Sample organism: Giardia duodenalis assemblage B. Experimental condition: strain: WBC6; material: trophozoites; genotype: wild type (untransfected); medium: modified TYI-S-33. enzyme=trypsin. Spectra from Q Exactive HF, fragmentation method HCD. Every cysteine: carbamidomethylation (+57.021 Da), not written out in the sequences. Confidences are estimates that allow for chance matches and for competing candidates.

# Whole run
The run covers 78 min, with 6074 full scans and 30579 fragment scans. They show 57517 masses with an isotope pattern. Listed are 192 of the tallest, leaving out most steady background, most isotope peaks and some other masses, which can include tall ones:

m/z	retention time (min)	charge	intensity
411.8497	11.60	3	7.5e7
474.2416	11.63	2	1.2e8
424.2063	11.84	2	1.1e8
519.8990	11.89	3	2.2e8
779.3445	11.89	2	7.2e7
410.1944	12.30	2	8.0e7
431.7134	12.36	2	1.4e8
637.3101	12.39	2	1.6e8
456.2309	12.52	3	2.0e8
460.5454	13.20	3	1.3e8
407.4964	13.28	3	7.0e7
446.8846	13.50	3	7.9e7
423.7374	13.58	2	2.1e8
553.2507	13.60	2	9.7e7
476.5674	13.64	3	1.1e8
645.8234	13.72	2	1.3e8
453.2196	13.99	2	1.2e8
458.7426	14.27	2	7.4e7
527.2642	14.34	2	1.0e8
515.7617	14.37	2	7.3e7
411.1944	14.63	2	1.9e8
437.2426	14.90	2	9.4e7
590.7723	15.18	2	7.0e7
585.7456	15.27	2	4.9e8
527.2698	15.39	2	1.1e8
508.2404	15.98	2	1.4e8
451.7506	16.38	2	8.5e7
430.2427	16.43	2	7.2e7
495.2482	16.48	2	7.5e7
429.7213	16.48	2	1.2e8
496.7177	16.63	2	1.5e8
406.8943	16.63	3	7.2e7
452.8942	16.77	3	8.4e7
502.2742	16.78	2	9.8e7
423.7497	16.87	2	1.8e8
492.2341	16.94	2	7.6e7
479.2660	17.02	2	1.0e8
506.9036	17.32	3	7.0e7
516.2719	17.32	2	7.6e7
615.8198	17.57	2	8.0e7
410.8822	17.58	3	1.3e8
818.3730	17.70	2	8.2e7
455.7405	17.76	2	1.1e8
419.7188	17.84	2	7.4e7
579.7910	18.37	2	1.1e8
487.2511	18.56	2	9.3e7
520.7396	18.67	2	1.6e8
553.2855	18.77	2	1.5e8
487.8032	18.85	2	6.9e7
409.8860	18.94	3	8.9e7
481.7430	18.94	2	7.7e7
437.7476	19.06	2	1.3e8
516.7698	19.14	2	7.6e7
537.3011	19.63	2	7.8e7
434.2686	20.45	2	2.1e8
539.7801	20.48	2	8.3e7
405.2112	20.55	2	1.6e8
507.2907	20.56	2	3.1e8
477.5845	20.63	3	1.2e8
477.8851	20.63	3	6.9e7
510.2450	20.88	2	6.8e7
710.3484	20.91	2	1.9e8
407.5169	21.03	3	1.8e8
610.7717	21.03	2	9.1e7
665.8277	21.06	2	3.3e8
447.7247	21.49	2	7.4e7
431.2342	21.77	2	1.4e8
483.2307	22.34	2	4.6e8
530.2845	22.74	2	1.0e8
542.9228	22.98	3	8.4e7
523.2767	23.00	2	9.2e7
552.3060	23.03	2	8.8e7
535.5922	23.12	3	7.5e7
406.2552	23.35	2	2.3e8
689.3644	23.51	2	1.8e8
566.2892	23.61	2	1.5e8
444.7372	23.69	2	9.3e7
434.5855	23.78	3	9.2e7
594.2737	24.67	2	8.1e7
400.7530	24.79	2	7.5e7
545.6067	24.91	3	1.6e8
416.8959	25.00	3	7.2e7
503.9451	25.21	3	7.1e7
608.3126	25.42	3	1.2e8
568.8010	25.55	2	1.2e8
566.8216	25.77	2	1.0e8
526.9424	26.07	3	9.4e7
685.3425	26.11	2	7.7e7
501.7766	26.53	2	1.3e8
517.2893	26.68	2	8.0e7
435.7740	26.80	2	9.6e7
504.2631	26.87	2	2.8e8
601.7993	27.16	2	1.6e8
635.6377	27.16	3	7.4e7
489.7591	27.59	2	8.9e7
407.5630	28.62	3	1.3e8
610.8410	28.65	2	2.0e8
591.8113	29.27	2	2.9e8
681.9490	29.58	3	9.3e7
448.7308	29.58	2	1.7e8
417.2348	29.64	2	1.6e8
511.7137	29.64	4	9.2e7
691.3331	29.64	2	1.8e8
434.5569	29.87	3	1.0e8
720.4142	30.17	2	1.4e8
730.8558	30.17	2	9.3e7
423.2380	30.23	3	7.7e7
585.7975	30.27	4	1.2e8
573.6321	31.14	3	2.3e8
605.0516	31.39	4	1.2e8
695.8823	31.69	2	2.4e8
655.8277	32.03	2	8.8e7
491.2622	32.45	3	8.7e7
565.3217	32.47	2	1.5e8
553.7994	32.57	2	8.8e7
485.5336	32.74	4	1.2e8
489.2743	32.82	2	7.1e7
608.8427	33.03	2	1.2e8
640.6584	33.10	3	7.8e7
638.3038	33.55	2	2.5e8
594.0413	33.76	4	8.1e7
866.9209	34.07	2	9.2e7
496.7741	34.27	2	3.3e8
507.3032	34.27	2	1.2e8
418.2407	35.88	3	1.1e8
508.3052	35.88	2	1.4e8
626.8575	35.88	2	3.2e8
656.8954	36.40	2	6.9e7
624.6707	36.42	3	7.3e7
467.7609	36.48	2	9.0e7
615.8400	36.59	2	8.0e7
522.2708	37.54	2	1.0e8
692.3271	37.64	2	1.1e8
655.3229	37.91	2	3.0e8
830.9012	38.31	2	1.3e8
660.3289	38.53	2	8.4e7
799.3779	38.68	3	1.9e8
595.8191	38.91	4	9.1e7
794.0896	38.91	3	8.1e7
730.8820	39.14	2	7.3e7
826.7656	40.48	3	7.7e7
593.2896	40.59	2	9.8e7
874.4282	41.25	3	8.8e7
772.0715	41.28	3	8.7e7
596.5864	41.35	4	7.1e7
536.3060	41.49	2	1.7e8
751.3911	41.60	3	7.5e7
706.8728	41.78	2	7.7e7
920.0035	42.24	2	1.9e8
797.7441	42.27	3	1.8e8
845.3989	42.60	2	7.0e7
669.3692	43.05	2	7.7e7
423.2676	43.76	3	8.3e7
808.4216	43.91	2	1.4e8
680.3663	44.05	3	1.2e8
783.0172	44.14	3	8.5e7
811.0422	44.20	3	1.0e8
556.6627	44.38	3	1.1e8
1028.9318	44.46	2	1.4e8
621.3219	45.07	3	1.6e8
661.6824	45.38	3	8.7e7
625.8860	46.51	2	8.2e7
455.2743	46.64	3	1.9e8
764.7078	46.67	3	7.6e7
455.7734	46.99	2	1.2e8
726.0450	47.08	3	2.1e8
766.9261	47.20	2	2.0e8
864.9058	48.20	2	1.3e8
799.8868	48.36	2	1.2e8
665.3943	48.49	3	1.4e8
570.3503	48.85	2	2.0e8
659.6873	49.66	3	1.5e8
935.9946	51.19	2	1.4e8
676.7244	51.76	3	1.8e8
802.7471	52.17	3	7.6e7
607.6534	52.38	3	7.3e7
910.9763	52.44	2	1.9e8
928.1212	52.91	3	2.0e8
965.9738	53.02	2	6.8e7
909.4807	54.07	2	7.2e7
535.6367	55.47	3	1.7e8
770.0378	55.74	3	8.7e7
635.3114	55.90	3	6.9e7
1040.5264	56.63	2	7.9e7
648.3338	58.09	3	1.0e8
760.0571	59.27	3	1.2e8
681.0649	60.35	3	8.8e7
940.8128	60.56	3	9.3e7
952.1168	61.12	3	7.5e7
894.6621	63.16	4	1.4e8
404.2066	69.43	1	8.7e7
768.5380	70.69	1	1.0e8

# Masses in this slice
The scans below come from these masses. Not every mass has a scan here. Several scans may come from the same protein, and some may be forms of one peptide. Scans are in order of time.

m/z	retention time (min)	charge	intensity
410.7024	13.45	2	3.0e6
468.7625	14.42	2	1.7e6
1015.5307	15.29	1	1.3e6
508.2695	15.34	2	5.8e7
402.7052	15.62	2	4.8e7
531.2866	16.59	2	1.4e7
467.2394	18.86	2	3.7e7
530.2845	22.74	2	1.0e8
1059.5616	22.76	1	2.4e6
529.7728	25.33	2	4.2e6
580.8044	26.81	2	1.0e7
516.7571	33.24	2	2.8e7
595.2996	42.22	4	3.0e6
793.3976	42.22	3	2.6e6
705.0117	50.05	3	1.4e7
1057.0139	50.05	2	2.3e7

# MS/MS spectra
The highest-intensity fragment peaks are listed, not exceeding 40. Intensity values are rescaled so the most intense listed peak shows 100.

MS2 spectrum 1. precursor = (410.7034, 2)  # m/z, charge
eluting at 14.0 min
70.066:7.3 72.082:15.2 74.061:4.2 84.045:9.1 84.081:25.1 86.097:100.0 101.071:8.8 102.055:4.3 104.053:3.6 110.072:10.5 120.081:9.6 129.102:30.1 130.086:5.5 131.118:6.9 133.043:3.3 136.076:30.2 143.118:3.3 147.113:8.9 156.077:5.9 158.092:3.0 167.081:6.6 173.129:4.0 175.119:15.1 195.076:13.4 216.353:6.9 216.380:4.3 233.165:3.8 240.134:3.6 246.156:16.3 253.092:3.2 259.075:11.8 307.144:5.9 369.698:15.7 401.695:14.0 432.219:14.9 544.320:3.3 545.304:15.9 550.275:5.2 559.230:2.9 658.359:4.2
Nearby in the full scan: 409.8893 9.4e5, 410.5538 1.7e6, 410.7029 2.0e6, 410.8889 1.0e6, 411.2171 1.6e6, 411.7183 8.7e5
Best match: QM[+15.9949]LGEAR
P(correct): 0.99
Source protein: fructose-bisphosphate aldolase (QR46_0069, A0A132P0R7)
Peak identities:
175.119,y1
246.156,y2
432.219,y4
545.304,y5
158.092,y1-NH3
259.075,b2-NH3
101.071,a1
401.695,prec-H2O(2+)
84.045,Imm-E-H2O
86.097,Imm-L/I
102.055,Imm-E
104.053,Imm-M

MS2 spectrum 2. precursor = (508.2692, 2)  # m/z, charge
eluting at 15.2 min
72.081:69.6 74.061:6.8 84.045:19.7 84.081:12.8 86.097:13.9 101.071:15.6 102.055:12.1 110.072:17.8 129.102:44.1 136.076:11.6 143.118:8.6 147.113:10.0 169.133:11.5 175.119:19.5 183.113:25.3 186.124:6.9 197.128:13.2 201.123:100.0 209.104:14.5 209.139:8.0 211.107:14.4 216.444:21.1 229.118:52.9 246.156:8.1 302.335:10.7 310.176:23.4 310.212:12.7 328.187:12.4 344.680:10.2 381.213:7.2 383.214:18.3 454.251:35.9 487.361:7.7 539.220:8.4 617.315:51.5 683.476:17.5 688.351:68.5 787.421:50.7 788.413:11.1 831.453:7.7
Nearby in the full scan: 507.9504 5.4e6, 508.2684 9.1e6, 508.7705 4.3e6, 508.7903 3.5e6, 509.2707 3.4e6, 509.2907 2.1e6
Best match: EVVAYAHAR
P(correct): 0.99
Source protein: fructose-bisphosphate aldolase (QR46_0069, A0A132P0R7)
Peak identities:
175.119,y1
246.156,y2
383.214,y3
454.251,y4
617.315,y5
688.351,y6
344.680,y6(2+)
787.421,y7
229.118,b2
328.187,b3
211.107,b2-H2O
310.176,b3-H2O
381.213,b4-H2O
102.055,a1
201.123,a2
209.104,internal AH
72.081,Imm-V
84.045,Imm-E-H2O
110.072,Imm-H
136.076,Imm-Y

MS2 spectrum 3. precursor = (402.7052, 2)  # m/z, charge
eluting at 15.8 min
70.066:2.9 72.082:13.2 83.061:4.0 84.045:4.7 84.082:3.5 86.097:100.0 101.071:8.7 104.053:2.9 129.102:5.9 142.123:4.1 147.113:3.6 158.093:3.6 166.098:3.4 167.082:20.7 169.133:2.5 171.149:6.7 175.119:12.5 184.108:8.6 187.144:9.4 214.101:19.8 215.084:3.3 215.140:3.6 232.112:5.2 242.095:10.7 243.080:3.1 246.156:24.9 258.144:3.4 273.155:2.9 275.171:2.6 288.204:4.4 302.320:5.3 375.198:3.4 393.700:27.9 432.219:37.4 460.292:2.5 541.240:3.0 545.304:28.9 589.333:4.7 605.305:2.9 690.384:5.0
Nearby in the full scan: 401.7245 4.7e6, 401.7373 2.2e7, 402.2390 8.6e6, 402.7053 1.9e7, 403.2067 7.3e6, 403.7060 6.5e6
Against scan 1, the neutral mass is about 16.00 Da lighter. Shared peaks include that scan's y1, y2, y4 and y5.
Best match: QMLGEAR
P(correct): 0.99
Source protein: fructose-bisphosphate aldolase (QR46_0069, A0A132P0R7)
Peak identities:
175.119,y1
246.156,y2
375.198,y3
432.219,y4
545.304,y5
273.155,y5(2+)
158.093,y1-NH3
242.095,b2-H2O
243.080,b2-NH3
541.240,b5-H2O
101.071,a1
232.112,a2
393.700,prec-H2O(2+)
84.045,Imm-E-H2O
86.097,Imm-L/I
104.053,Imm-M

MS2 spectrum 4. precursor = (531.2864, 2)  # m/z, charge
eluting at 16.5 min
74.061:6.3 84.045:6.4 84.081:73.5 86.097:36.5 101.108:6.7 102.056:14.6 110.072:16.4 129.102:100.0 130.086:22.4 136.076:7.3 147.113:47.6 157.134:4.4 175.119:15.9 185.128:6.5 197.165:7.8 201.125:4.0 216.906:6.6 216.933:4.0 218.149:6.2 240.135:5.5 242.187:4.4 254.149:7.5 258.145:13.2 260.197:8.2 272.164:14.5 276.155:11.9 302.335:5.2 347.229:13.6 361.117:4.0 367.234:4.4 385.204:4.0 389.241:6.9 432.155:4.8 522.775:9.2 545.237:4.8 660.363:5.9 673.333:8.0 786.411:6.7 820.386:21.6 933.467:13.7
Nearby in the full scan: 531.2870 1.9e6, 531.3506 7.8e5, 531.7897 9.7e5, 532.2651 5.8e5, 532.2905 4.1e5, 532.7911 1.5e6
Best match: KLCEAAIEK
P(correct): 0.50
Other possibilities: KLCEAALEK 0.50
These differ only by I and L, which have the same mass.
Source protein: fructose-bisphosphate aldolase (QR46_0069, A0A132P0R7)
Peak identities (first sequence):
147.113,y1
276.155,y2
389.241,y3
660.363,y6
820.386,y7
933.467,y8
242.187,b2
673.333,b6
786.411,b7
129.102,y1-H2O
130.086,y1-NH3
258.145,y2-H2O
385.204,b7-NH3(2+)
101.108,a1
522.775,prec-NH3(2+)
361.117,internal CEA
432.155,internal CEAA
84.045,Imm-E-H2O
84.081,Imm-K-NH3
86.097,Imm-L/I
102.056,Imm-E

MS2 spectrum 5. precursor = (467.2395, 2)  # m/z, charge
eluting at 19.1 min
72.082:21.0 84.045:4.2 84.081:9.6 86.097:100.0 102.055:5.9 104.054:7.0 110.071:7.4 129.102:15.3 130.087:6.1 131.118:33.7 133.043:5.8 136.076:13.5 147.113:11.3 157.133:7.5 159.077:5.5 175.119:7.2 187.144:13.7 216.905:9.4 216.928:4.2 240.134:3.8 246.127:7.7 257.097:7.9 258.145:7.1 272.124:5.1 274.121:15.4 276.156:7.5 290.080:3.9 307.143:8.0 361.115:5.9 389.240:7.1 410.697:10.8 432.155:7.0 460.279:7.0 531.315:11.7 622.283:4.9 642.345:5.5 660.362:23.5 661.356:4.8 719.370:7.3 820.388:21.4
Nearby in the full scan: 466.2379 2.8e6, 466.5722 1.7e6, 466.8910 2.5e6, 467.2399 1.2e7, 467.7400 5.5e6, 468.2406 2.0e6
Best match: LCEAAIEK
P(correct): 0.50
Other possibilities: LCEAALEK 0.50
These differ only by I and L, which have the same mass.
Source protein: fructose-bisphosphate aldolase (QR46_0069, A0A132P0R7)
Peak identities (first sequence):
147.113,y1
276.156,y2
389.240,y3
460.279,y4
531.315,y5
660.362,y6
820.388,y7
410.697,y7(2+)
274.121,b2
129.102,y1-H2O
130.087,y1-NH3
258.145,y2-H2O
642.345,y6-H2O
246.127,a2
272.124,internal EAA
290.080,internal CE
432.155,internal CEAA
84.045,Imm-E-H2O
84.081,Imm-K-NH3
86.097,Imm-L/I
102.055,Imm-E
133.043,Imm-C(cam)

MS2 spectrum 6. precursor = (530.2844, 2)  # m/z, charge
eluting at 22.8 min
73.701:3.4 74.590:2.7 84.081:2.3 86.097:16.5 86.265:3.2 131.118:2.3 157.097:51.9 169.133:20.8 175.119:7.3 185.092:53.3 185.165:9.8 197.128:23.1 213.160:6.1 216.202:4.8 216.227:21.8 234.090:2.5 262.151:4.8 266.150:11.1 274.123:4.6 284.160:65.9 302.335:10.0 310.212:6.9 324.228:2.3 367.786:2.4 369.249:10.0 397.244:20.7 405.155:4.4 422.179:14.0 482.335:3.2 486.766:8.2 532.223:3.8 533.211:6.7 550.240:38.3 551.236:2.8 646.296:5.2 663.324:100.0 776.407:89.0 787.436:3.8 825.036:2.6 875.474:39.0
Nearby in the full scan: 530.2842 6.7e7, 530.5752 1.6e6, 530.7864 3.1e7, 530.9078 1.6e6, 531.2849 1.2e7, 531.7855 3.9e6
Best match: SPVILQCSR
P(correct): 0.99
Source protein: fructose-bisphosphate aldolase (QR46_0069, A0A132P0R7)
Peak identities:
175.119,y1
262.151,y2
422.179,y3
550.240,y4
663.324,y5
776.407,y6
875.474,y7
486.766,y8(2+)
185.092,b2
284.160,b3
397.244,b4
405.155,y3-NH3
532.223,y4-H2O
533.211,y4-NH3
646.296,y5-NH3
266.150,b3-H2O
157.097,a2
369.249,a4
169.133,internal PV-CO
185.165,internal VI-CO
197.128,internal PV
213.160,internal VI
310.212,internal PVI
86.097,Imm-L/I

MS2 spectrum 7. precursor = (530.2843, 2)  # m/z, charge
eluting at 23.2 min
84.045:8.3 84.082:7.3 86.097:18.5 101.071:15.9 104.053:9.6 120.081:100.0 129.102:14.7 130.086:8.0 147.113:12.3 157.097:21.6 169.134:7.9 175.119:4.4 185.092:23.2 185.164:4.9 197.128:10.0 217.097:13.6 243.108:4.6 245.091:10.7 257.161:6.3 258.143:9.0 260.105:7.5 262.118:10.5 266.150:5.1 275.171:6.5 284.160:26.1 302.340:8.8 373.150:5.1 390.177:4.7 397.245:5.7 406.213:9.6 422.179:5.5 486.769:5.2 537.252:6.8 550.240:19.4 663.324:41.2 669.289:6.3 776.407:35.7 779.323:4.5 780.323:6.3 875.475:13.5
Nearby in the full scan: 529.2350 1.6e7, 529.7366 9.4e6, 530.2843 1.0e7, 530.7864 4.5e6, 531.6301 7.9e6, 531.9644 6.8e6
The same precursor as scan 6 and at about the same time. Recurring here: that scan's b4, y1, y3, y4, y5, y6, y7 and y8(2+).
Best match: SPVILQCSR
P(correct): 0.99
Source protein: fructose-bisphosphate aldolase (QR46_0069, A0A132P0R7)
Peak identities:
175.119,y1
422.179,y3
550.240,y4
663.324,y5
776.407,y6
875.475,y7
486.769,y8(2+)
185.092,b2
284.160,b3
397.245,b4
266.150,b3-H2O
157.097,a2
169.134,internal PV-CO
197.128,internal PV
84.045,Imm-Q-NH3
86.097,Imm-L/I
101.071,Imm-Q

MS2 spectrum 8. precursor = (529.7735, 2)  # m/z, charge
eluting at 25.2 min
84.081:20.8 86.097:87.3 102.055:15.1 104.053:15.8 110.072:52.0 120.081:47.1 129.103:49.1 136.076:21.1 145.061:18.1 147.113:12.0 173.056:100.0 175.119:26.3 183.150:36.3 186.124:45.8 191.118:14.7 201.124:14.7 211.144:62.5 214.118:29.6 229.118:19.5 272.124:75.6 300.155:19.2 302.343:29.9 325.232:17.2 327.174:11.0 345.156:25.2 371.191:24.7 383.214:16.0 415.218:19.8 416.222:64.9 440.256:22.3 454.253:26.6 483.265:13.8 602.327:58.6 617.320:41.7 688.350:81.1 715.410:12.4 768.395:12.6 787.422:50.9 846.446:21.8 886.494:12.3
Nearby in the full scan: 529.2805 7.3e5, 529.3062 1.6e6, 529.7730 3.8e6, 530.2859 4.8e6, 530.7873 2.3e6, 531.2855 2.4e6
Compared with scan 2, the neutral mass is about 43.01 Da heavier. Recurring here: that scan's y1, y3, y4, y5, y6 and y7. Shifted by that mass: that scan's b2 to 272.124, b3 to 371.191.
Best match: [+43.0058]-EVVAYAHAR
P(correct): 0.90
Source protein: fructose-bisphosphate aldolase (QR46_0069, A0A132P0R7)
Peak identities:
175.119,y1
383.214,y3
454.253,y4
617.320,y5
688.350,y6
787.422,y7
886.494,y8
173.056,b1
272.124,b2
371.191,b3
145.061,a1
102.055,Imm-E
110.072,Imm-H
136.076,Imm-Y

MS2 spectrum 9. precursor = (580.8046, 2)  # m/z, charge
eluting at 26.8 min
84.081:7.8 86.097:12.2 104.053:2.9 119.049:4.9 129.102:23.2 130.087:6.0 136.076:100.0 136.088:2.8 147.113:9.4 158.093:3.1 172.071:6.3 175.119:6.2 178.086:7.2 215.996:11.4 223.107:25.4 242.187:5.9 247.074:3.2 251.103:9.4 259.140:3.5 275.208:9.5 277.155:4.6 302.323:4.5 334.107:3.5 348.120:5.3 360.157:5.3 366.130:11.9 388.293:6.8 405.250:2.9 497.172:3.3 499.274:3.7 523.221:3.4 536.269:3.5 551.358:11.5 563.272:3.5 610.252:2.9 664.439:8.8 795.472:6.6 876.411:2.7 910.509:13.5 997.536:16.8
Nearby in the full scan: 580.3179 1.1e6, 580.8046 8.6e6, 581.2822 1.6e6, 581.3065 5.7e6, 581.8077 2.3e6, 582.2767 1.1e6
Best match: YSDMIYLKK
P(correct): 0.99
Source protein: fructose-bisphosphate aldolase (QR46_0069, A0A132P0R7)
Peak identities:
147.113,y1
275.208,y2
388.293,y3
551.358,y4
664.439,y5
795.472,y6
910.509,y7
997.536,y8
499.274,y8(2+)
251.103,b2
366.130,b3
497.172,b4
610.252,b5
129.102,y1-H2O
130.087,y1-NH3
348.120,b3-H2O
223.107,a2
242.187,internal LK
247.074,internal DM
277.155,internal IY
334.107,internal SDM
360.157,internal DMI
405.250,internal YLK
523.221,internal DMIY
84.081,Imm-K-NH3
86.097,Imm-L/I
104.053,Imm-M
136.076,Imm-Y

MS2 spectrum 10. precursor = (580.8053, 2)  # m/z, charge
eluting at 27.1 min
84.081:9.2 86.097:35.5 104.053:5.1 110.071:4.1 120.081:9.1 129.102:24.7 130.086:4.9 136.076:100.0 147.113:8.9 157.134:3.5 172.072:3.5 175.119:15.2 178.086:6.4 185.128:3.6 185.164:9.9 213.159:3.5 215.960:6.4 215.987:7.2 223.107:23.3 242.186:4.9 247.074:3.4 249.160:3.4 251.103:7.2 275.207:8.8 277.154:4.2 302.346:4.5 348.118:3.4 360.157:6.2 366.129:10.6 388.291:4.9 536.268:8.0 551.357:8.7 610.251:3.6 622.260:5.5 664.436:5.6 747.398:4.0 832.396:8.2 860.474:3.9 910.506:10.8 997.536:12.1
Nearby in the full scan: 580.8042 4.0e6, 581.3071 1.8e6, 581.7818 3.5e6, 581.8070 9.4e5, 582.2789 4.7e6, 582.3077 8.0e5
Same precursor as scan 9 and at about the same time. Shared peaks include scan 9's b5, y1, y2, y3, y4, y5, y7 and y8.
Best match: YSDMIYLKK
P(correct): 0.99
Source protein: fructose-bisphosphate aldolase (QR46_0069, A0A132P0R7)
Peak identities:
147.113,y1
275.207,y2
388.291,y3
551.357,y4
664.436,y5
910.506,y7
997.536,y8
251.103,b2
366.129,b3
610.251,b5
129.102,y1-H2O
130.086,y1-NH3
348.118,b3-H2O
223.107,a2
242.186,internal LK
247.074,internal DM
249.160,internal IY-CO
277.154,internal IY
360.157,internal DMI
84.081,Imm-K-NH3
86.097,Imm-L/I
104.053,Imm-M
136.076,Imm-Y

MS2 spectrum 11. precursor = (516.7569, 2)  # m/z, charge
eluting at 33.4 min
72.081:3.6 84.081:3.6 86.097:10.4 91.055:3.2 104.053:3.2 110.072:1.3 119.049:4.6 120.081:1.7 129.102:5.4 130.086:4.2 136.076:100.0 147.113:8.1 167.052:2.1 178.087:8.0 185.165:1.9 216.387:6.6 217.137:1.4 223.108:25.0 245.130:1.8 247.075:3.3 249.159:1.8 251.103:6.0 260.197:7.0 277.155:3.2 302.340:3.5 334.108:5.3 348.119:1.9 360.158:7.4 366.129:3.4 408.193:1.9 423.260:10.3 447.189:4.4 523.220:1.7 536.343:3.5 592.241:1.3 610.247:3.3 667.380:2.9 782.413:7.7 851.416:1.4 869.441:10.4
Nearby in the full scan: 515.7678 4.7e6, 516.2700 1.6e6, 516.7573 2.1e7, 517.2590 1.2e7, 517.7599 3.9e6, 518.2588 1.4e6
Relative to scan 9, the neutral mass is about 128.10 Da lighter. Recurring here: that scan's b2, b3, b5 and y1. Shifted by that mass: that scan's y3 to 260.197 (y2 here), y4 to 423.260 (y3 here), y5 to 536.343 (y4 here), y6 to 667.380 (y5 here), y7 to 782.413 (y6 here).
Best match: YSDMIYLK
P(correct): 0.99
Source protein: fructose-bisphosphate aldolase (QR46_0069, A0A132P0R7)
Peak identities:
147.113,y1
260.197,y2
423.260,y3
536.343,y4
667.380,y5
782.413,y6
869.441,y7
251.103,b2
366.129,b3
610.247,b5
129.102,y1-H2O
130.086,y1-NH3
348.119,b3-H2O
592.241,b5-H2O
223.108,a2
217.137,internal MI-CO
245.130,internal MI
247.075,internal DM
249.159,internal IY-CO
277.155,internal IY
334.108,internal SDM
360.158,internal DMI
408.193,internal MIY
447.189,internal SDMI
523.220,internal DMIY
84.081,Imm-K-NH3
86.097,Imm-L/I
104.053,Imm-M
136.076,Imm-Y

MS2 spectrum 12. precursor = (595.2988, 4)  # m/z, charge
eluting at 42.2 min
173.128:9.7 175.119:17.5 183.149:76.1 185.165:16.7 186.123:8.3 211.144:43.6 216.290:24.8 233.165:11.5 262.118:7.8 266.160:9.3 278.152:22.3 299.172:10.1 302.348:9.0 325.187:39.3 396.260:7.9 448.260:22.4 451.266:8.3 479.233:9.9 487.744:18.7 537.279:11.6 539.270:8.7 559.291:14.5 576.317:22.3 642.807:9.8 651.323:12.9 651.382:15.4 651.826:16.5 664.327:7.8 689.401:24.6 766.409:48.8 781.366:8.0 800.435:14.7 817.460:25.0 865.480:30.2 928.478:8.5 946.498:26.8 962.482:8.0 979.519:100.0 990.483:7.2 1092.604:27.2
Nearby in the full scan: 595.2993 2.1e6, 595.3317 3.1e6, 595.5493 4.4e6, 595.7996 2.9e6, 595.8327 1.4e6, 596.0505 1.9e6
Best match: HKYGVGAFNVNNMEQIQGIMK
P(correct): 0.99
Source protein: fructose-bisphosphate aldolase (QR46_0069, A0A132P0R7)
Peak identities:
278.152,y2
448.260,y4
576.317,y5
689.401,y6
817.460,y7
946.498,y8
539.270,y9(2+)
266.160,b2
487.744,b9(2+)
537.279,b10(2+)
651.323,b12(2+)
781.366,b14(2+)
559.291,y5-NH3
800.435,y7-NH3
479.233,b9-NH3(2+)
642.807,b12-NH3(2+)
299.172,internal IQG
651.826,b12(2+) M+1

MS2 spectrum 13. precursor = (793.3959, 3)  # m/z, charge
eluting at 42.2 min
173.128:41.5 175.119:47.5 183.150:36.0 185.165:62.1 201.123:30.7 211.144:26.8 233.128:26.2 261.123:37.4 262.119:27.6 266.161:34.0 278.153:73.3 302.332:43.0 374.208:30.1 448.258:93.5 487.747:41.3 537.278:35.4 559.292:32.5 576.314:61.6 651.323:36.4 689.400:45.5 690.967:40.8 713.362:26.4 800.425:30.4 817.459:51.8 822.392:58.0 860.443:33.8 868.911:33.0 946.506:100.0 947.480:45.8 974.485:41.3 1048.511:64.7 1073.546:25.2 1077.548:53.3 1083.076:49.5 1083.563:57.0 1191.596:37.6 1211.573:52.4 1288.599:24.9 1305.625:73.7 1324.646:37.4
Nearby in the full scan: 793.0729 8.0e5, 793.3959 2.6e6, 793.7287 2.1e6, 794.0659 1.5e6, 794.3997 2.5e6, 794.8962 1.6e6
The same neutral mass as scan 12, at another charge and at about the same time. Recurring here: that scan's b10(2+), b12(2+), y2, y4, y5, y6, y7 and y8.
Best match: HKYGVGAFNVNNMEQIQGIMK
P(correct): 0.99
Source protein: fructose-bisphosphate aldolase (QR46_0069, A0A132P0R7)
Peak identities:
278.153,y2
448.258,y4
576.314,y5
689.400,y6
817.459,y7
946.506,y8
1077.548,y9
1191.596,y10
1305.625,y11
266.161,b2
713.362,b7
860.443,b8
974.485,b9
487.747,b9(2+)
1073.546,b10
537.278,b10(2+)
651.323,b12(2+)
261.123,y2-NH3
374.208,y3-NH3
559.292,y5-NH3
800.425,y7-NH3
1288.599,y11-NH3
1048.511,y19-NH3(2+)
262.119,internal FN

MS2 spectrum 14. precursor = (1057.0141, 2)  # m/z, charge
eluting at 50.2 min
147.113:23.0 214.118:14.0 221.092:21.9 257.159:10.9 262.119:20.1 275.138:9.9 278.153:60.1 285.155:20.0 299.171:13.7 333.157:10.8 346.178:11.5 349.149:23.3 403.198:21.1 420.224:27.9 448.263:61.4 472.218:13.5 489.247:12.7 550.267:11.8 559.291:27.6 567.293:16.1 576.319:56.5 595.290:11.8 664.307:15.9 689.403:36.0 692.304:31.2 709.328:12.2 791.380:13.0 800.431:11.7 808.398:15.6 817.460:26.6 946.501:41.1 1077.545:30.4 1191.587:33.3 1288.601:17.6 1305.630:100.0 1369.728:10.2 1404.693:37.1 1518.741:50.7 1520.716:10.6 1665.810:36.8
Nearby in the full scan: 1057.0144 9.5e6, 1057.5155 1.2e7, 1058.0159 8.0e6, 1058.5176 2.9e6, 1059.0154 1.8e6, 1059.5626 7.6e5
Against scan 13, this peptide measures about 265.15 Da lighter. Shared peaks include scan 13's y4, y5, y6, y7, y8, y9, y10 and y11. Shifted by that mass: that scan's b8 to 595.290 (b6 here), b9 to 709.328 (b7 here), b10 to 808.398 (b8 here).
Best match: YGVGAFNVNNMEQIQGIMK
P(correct): 0.99
Source protein: fructose-bisphosphate aldolase (QR46_0069, A0A132P0R7)
Peak identities:
147.113,y1
278.153,y2
448.263,y4
576.319,y5
689.403,y6
817.460,y7
946.501,y8
1077.545,y9
1191.587,y10
1305.630,y11
1404.693,y12
1518.741,y13
1665.810,y14
221.092,b2
595.290,b6
709.328,b7
808.398,b8
559.291,y5-NH3
800.431,y7-NH3
1288.601,y11-NH3
692.304,b7-NH3
791.380,b8-NH3
567.293,a6
214.118,internal NV
262.119,internal FN
285.155,internal GVGA
299.171,internal IQG
333.157,internal AFN

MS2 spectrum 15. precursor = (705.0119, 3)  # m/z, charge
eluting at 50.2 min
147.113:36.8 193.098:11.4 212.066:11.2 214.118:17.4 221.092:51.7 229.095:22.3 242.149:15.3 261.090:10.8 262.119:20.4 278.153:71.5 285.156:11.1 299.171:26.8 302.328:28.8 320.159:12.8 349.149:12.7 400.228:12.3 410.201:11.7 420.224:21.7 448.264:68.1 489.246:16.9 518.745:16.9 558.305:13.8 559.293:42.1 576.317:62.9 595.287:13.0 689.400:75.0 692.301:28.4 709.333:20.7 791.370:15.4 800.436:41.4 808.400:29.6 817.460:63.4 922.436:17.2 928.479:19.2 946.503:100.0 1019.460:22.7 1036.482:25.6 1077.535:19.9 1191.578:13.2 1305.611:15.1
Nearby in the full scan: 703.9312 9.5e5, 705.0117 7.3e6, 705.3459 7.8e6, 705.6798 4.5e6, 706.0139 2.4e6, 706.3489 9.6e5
The same neutral mass as scan 14, in a different charge state and at about the same time. Recurring here: that scan's y2, y4, y5, y6, y7, y8, y9 and y10.
Best match: YGVGAFNVNNMEQIQGIMK
P(correct): 0.99
Source protein: fructose-bisphosphate aldolase (QR46_0069, A0A132P0R7)
Peak identities:
147.113,y1
278.153,y2
448.264,y4
576.317,y5
689.400,y6
817.460,y7
946.503,y8
1077.535,y9
1191.578,y10
221.092,b2
320.159,b3
595.287,b6
709.333,b7
808.400,b8
922.436,b9
1036.482,b10
559.293,y5-NH3
800.436,y7-NH3
692.301,b7-NH3
791.370,b8-NH3
1019.460,b10-NH3
193.098,a2
214.118,internal NV
229.095,internal NN
242.149,internal QI
261.090,internal ME
262.119,internal FN
285.156,internal GVGA
299.171,internal IQG

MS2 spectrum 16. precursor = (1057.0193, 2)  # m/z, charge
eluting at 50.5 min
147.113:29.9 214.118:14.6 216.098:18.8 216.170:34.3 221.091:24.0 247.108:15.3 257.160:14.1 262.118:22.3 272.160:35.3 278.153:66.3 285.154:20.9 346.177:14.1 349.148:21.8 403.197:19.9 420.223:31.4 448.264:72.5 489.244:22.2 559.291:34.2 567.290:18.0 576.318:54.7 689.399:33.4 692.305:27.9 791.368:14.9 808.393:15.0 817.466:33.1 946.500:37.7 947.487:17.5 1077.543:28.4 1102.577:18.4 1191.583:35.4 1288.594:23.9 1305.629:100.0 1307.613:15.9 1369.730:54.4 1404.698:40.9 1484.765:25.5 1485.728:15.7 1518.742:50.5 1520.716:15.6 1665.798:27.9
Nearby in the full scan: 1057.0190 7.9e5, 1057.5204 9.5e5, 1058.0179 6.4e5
Same neutral mass as scan 15, in a different charge state and at about the same time. The peaks in common include that scan's y2, y4, y5, y6, y7, y8, y9 and y10.
Best match: YGVGAFNVNNMEQIQGIMK
P(correct): 0.90
Source protein: fructose-bisphosphate aldolase (QR46_0069, A0A132P0R7)
Peak identities:
147.113,y1
278.153,y2
448.264,y4
576.318,y5
689.399,y6
817.466,y7
946.500,y8
1077.543,y9
1191.583,y10
1305.629,y11
1404.698,y12
1518.742,y13
221.091,b2
808.393,b8
1665.798,b15
559.291,y5-NH3
1288.594,y11-NH3
692.305,b7-NH3
791.368,b8-NH3
214.118,internal NV
262.118,internal FN
285.154,internal GVGA

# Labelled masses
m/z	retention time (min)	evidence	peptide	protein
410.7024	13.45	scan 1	QM[+15.9949]LGEAR	fructose-bisphosphate aldolase (A0A132P0R7)
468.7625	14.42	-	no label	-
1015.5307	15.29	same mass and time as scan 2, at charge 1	EVVAYAHAR	fructose-bisphosphate aldolase (A0A132P0R7)
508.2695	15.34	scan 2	EVVAYAHAR	fructose-bisphosphate aldolase (A0A132P0R7)
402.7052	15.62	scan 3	QMLGEAR	fructose-bisphosphate aldolase (A0A132P0R7)
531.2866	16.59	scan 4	KLCEAAIEK (I or L uncertain)	fructose-bisphosphate aldolase (A0A132P0R7)
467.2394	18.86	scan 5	LCEAAIEK (I or L uncertain)	fructose-bisphosphate aldolase (A0A132P0R7)
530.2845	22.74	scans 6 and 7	SPVILQCSR	fructose-bisphosphate aldolase (A0A132P0R7)
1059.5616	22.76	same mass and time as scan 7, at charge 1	SPVILQCSR	fructose-bisphosphate aldolase (A0A132P0R7)
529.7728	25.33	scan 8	[+43.0058]-EVVAYAHAR	fructose-bisphosphate aldolase (A0A132P0R7)
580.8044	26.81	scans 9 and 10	YSDMIYLKK	fructose-bisphosphate aldolase (A0A132P0R7)
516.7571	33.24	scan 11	YSDMIYLK	fructose-bisphosphate aldolase (A0A132P0R7)
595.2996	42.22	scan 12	HKYGVGAFNVNNMEQIQGIMK	fructose-bisphosphate aldolase (A0A132P0R7)
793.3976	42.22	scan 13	HKYGVGAFNVNNMEQIQGIMK	fructose-bisphosphate aldolase (A0A132P0R7)
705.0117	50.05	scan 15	YGVGAFNVNNMEQIQGIMK	fructose-bisphosphate aldolase (A0A132P0R7)
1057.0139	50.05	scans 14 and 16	YGVGAFNVNNMEQIQGIMK	fructose-bisphosphate aldolase (A0A132P0R7)

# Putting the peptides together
- Scans 1, 2, 3, 4, 5, 6, 7, 8, 9, 10, 11, 12, 13, 14, 15 and 16: 9 peptides of fructose-bisphosphate aldolase (QR46_0069, A0A132P0R7). These scans cover residues 22-28, 30-50, 57-65, 70-86 and 134-142 of its 337 residues.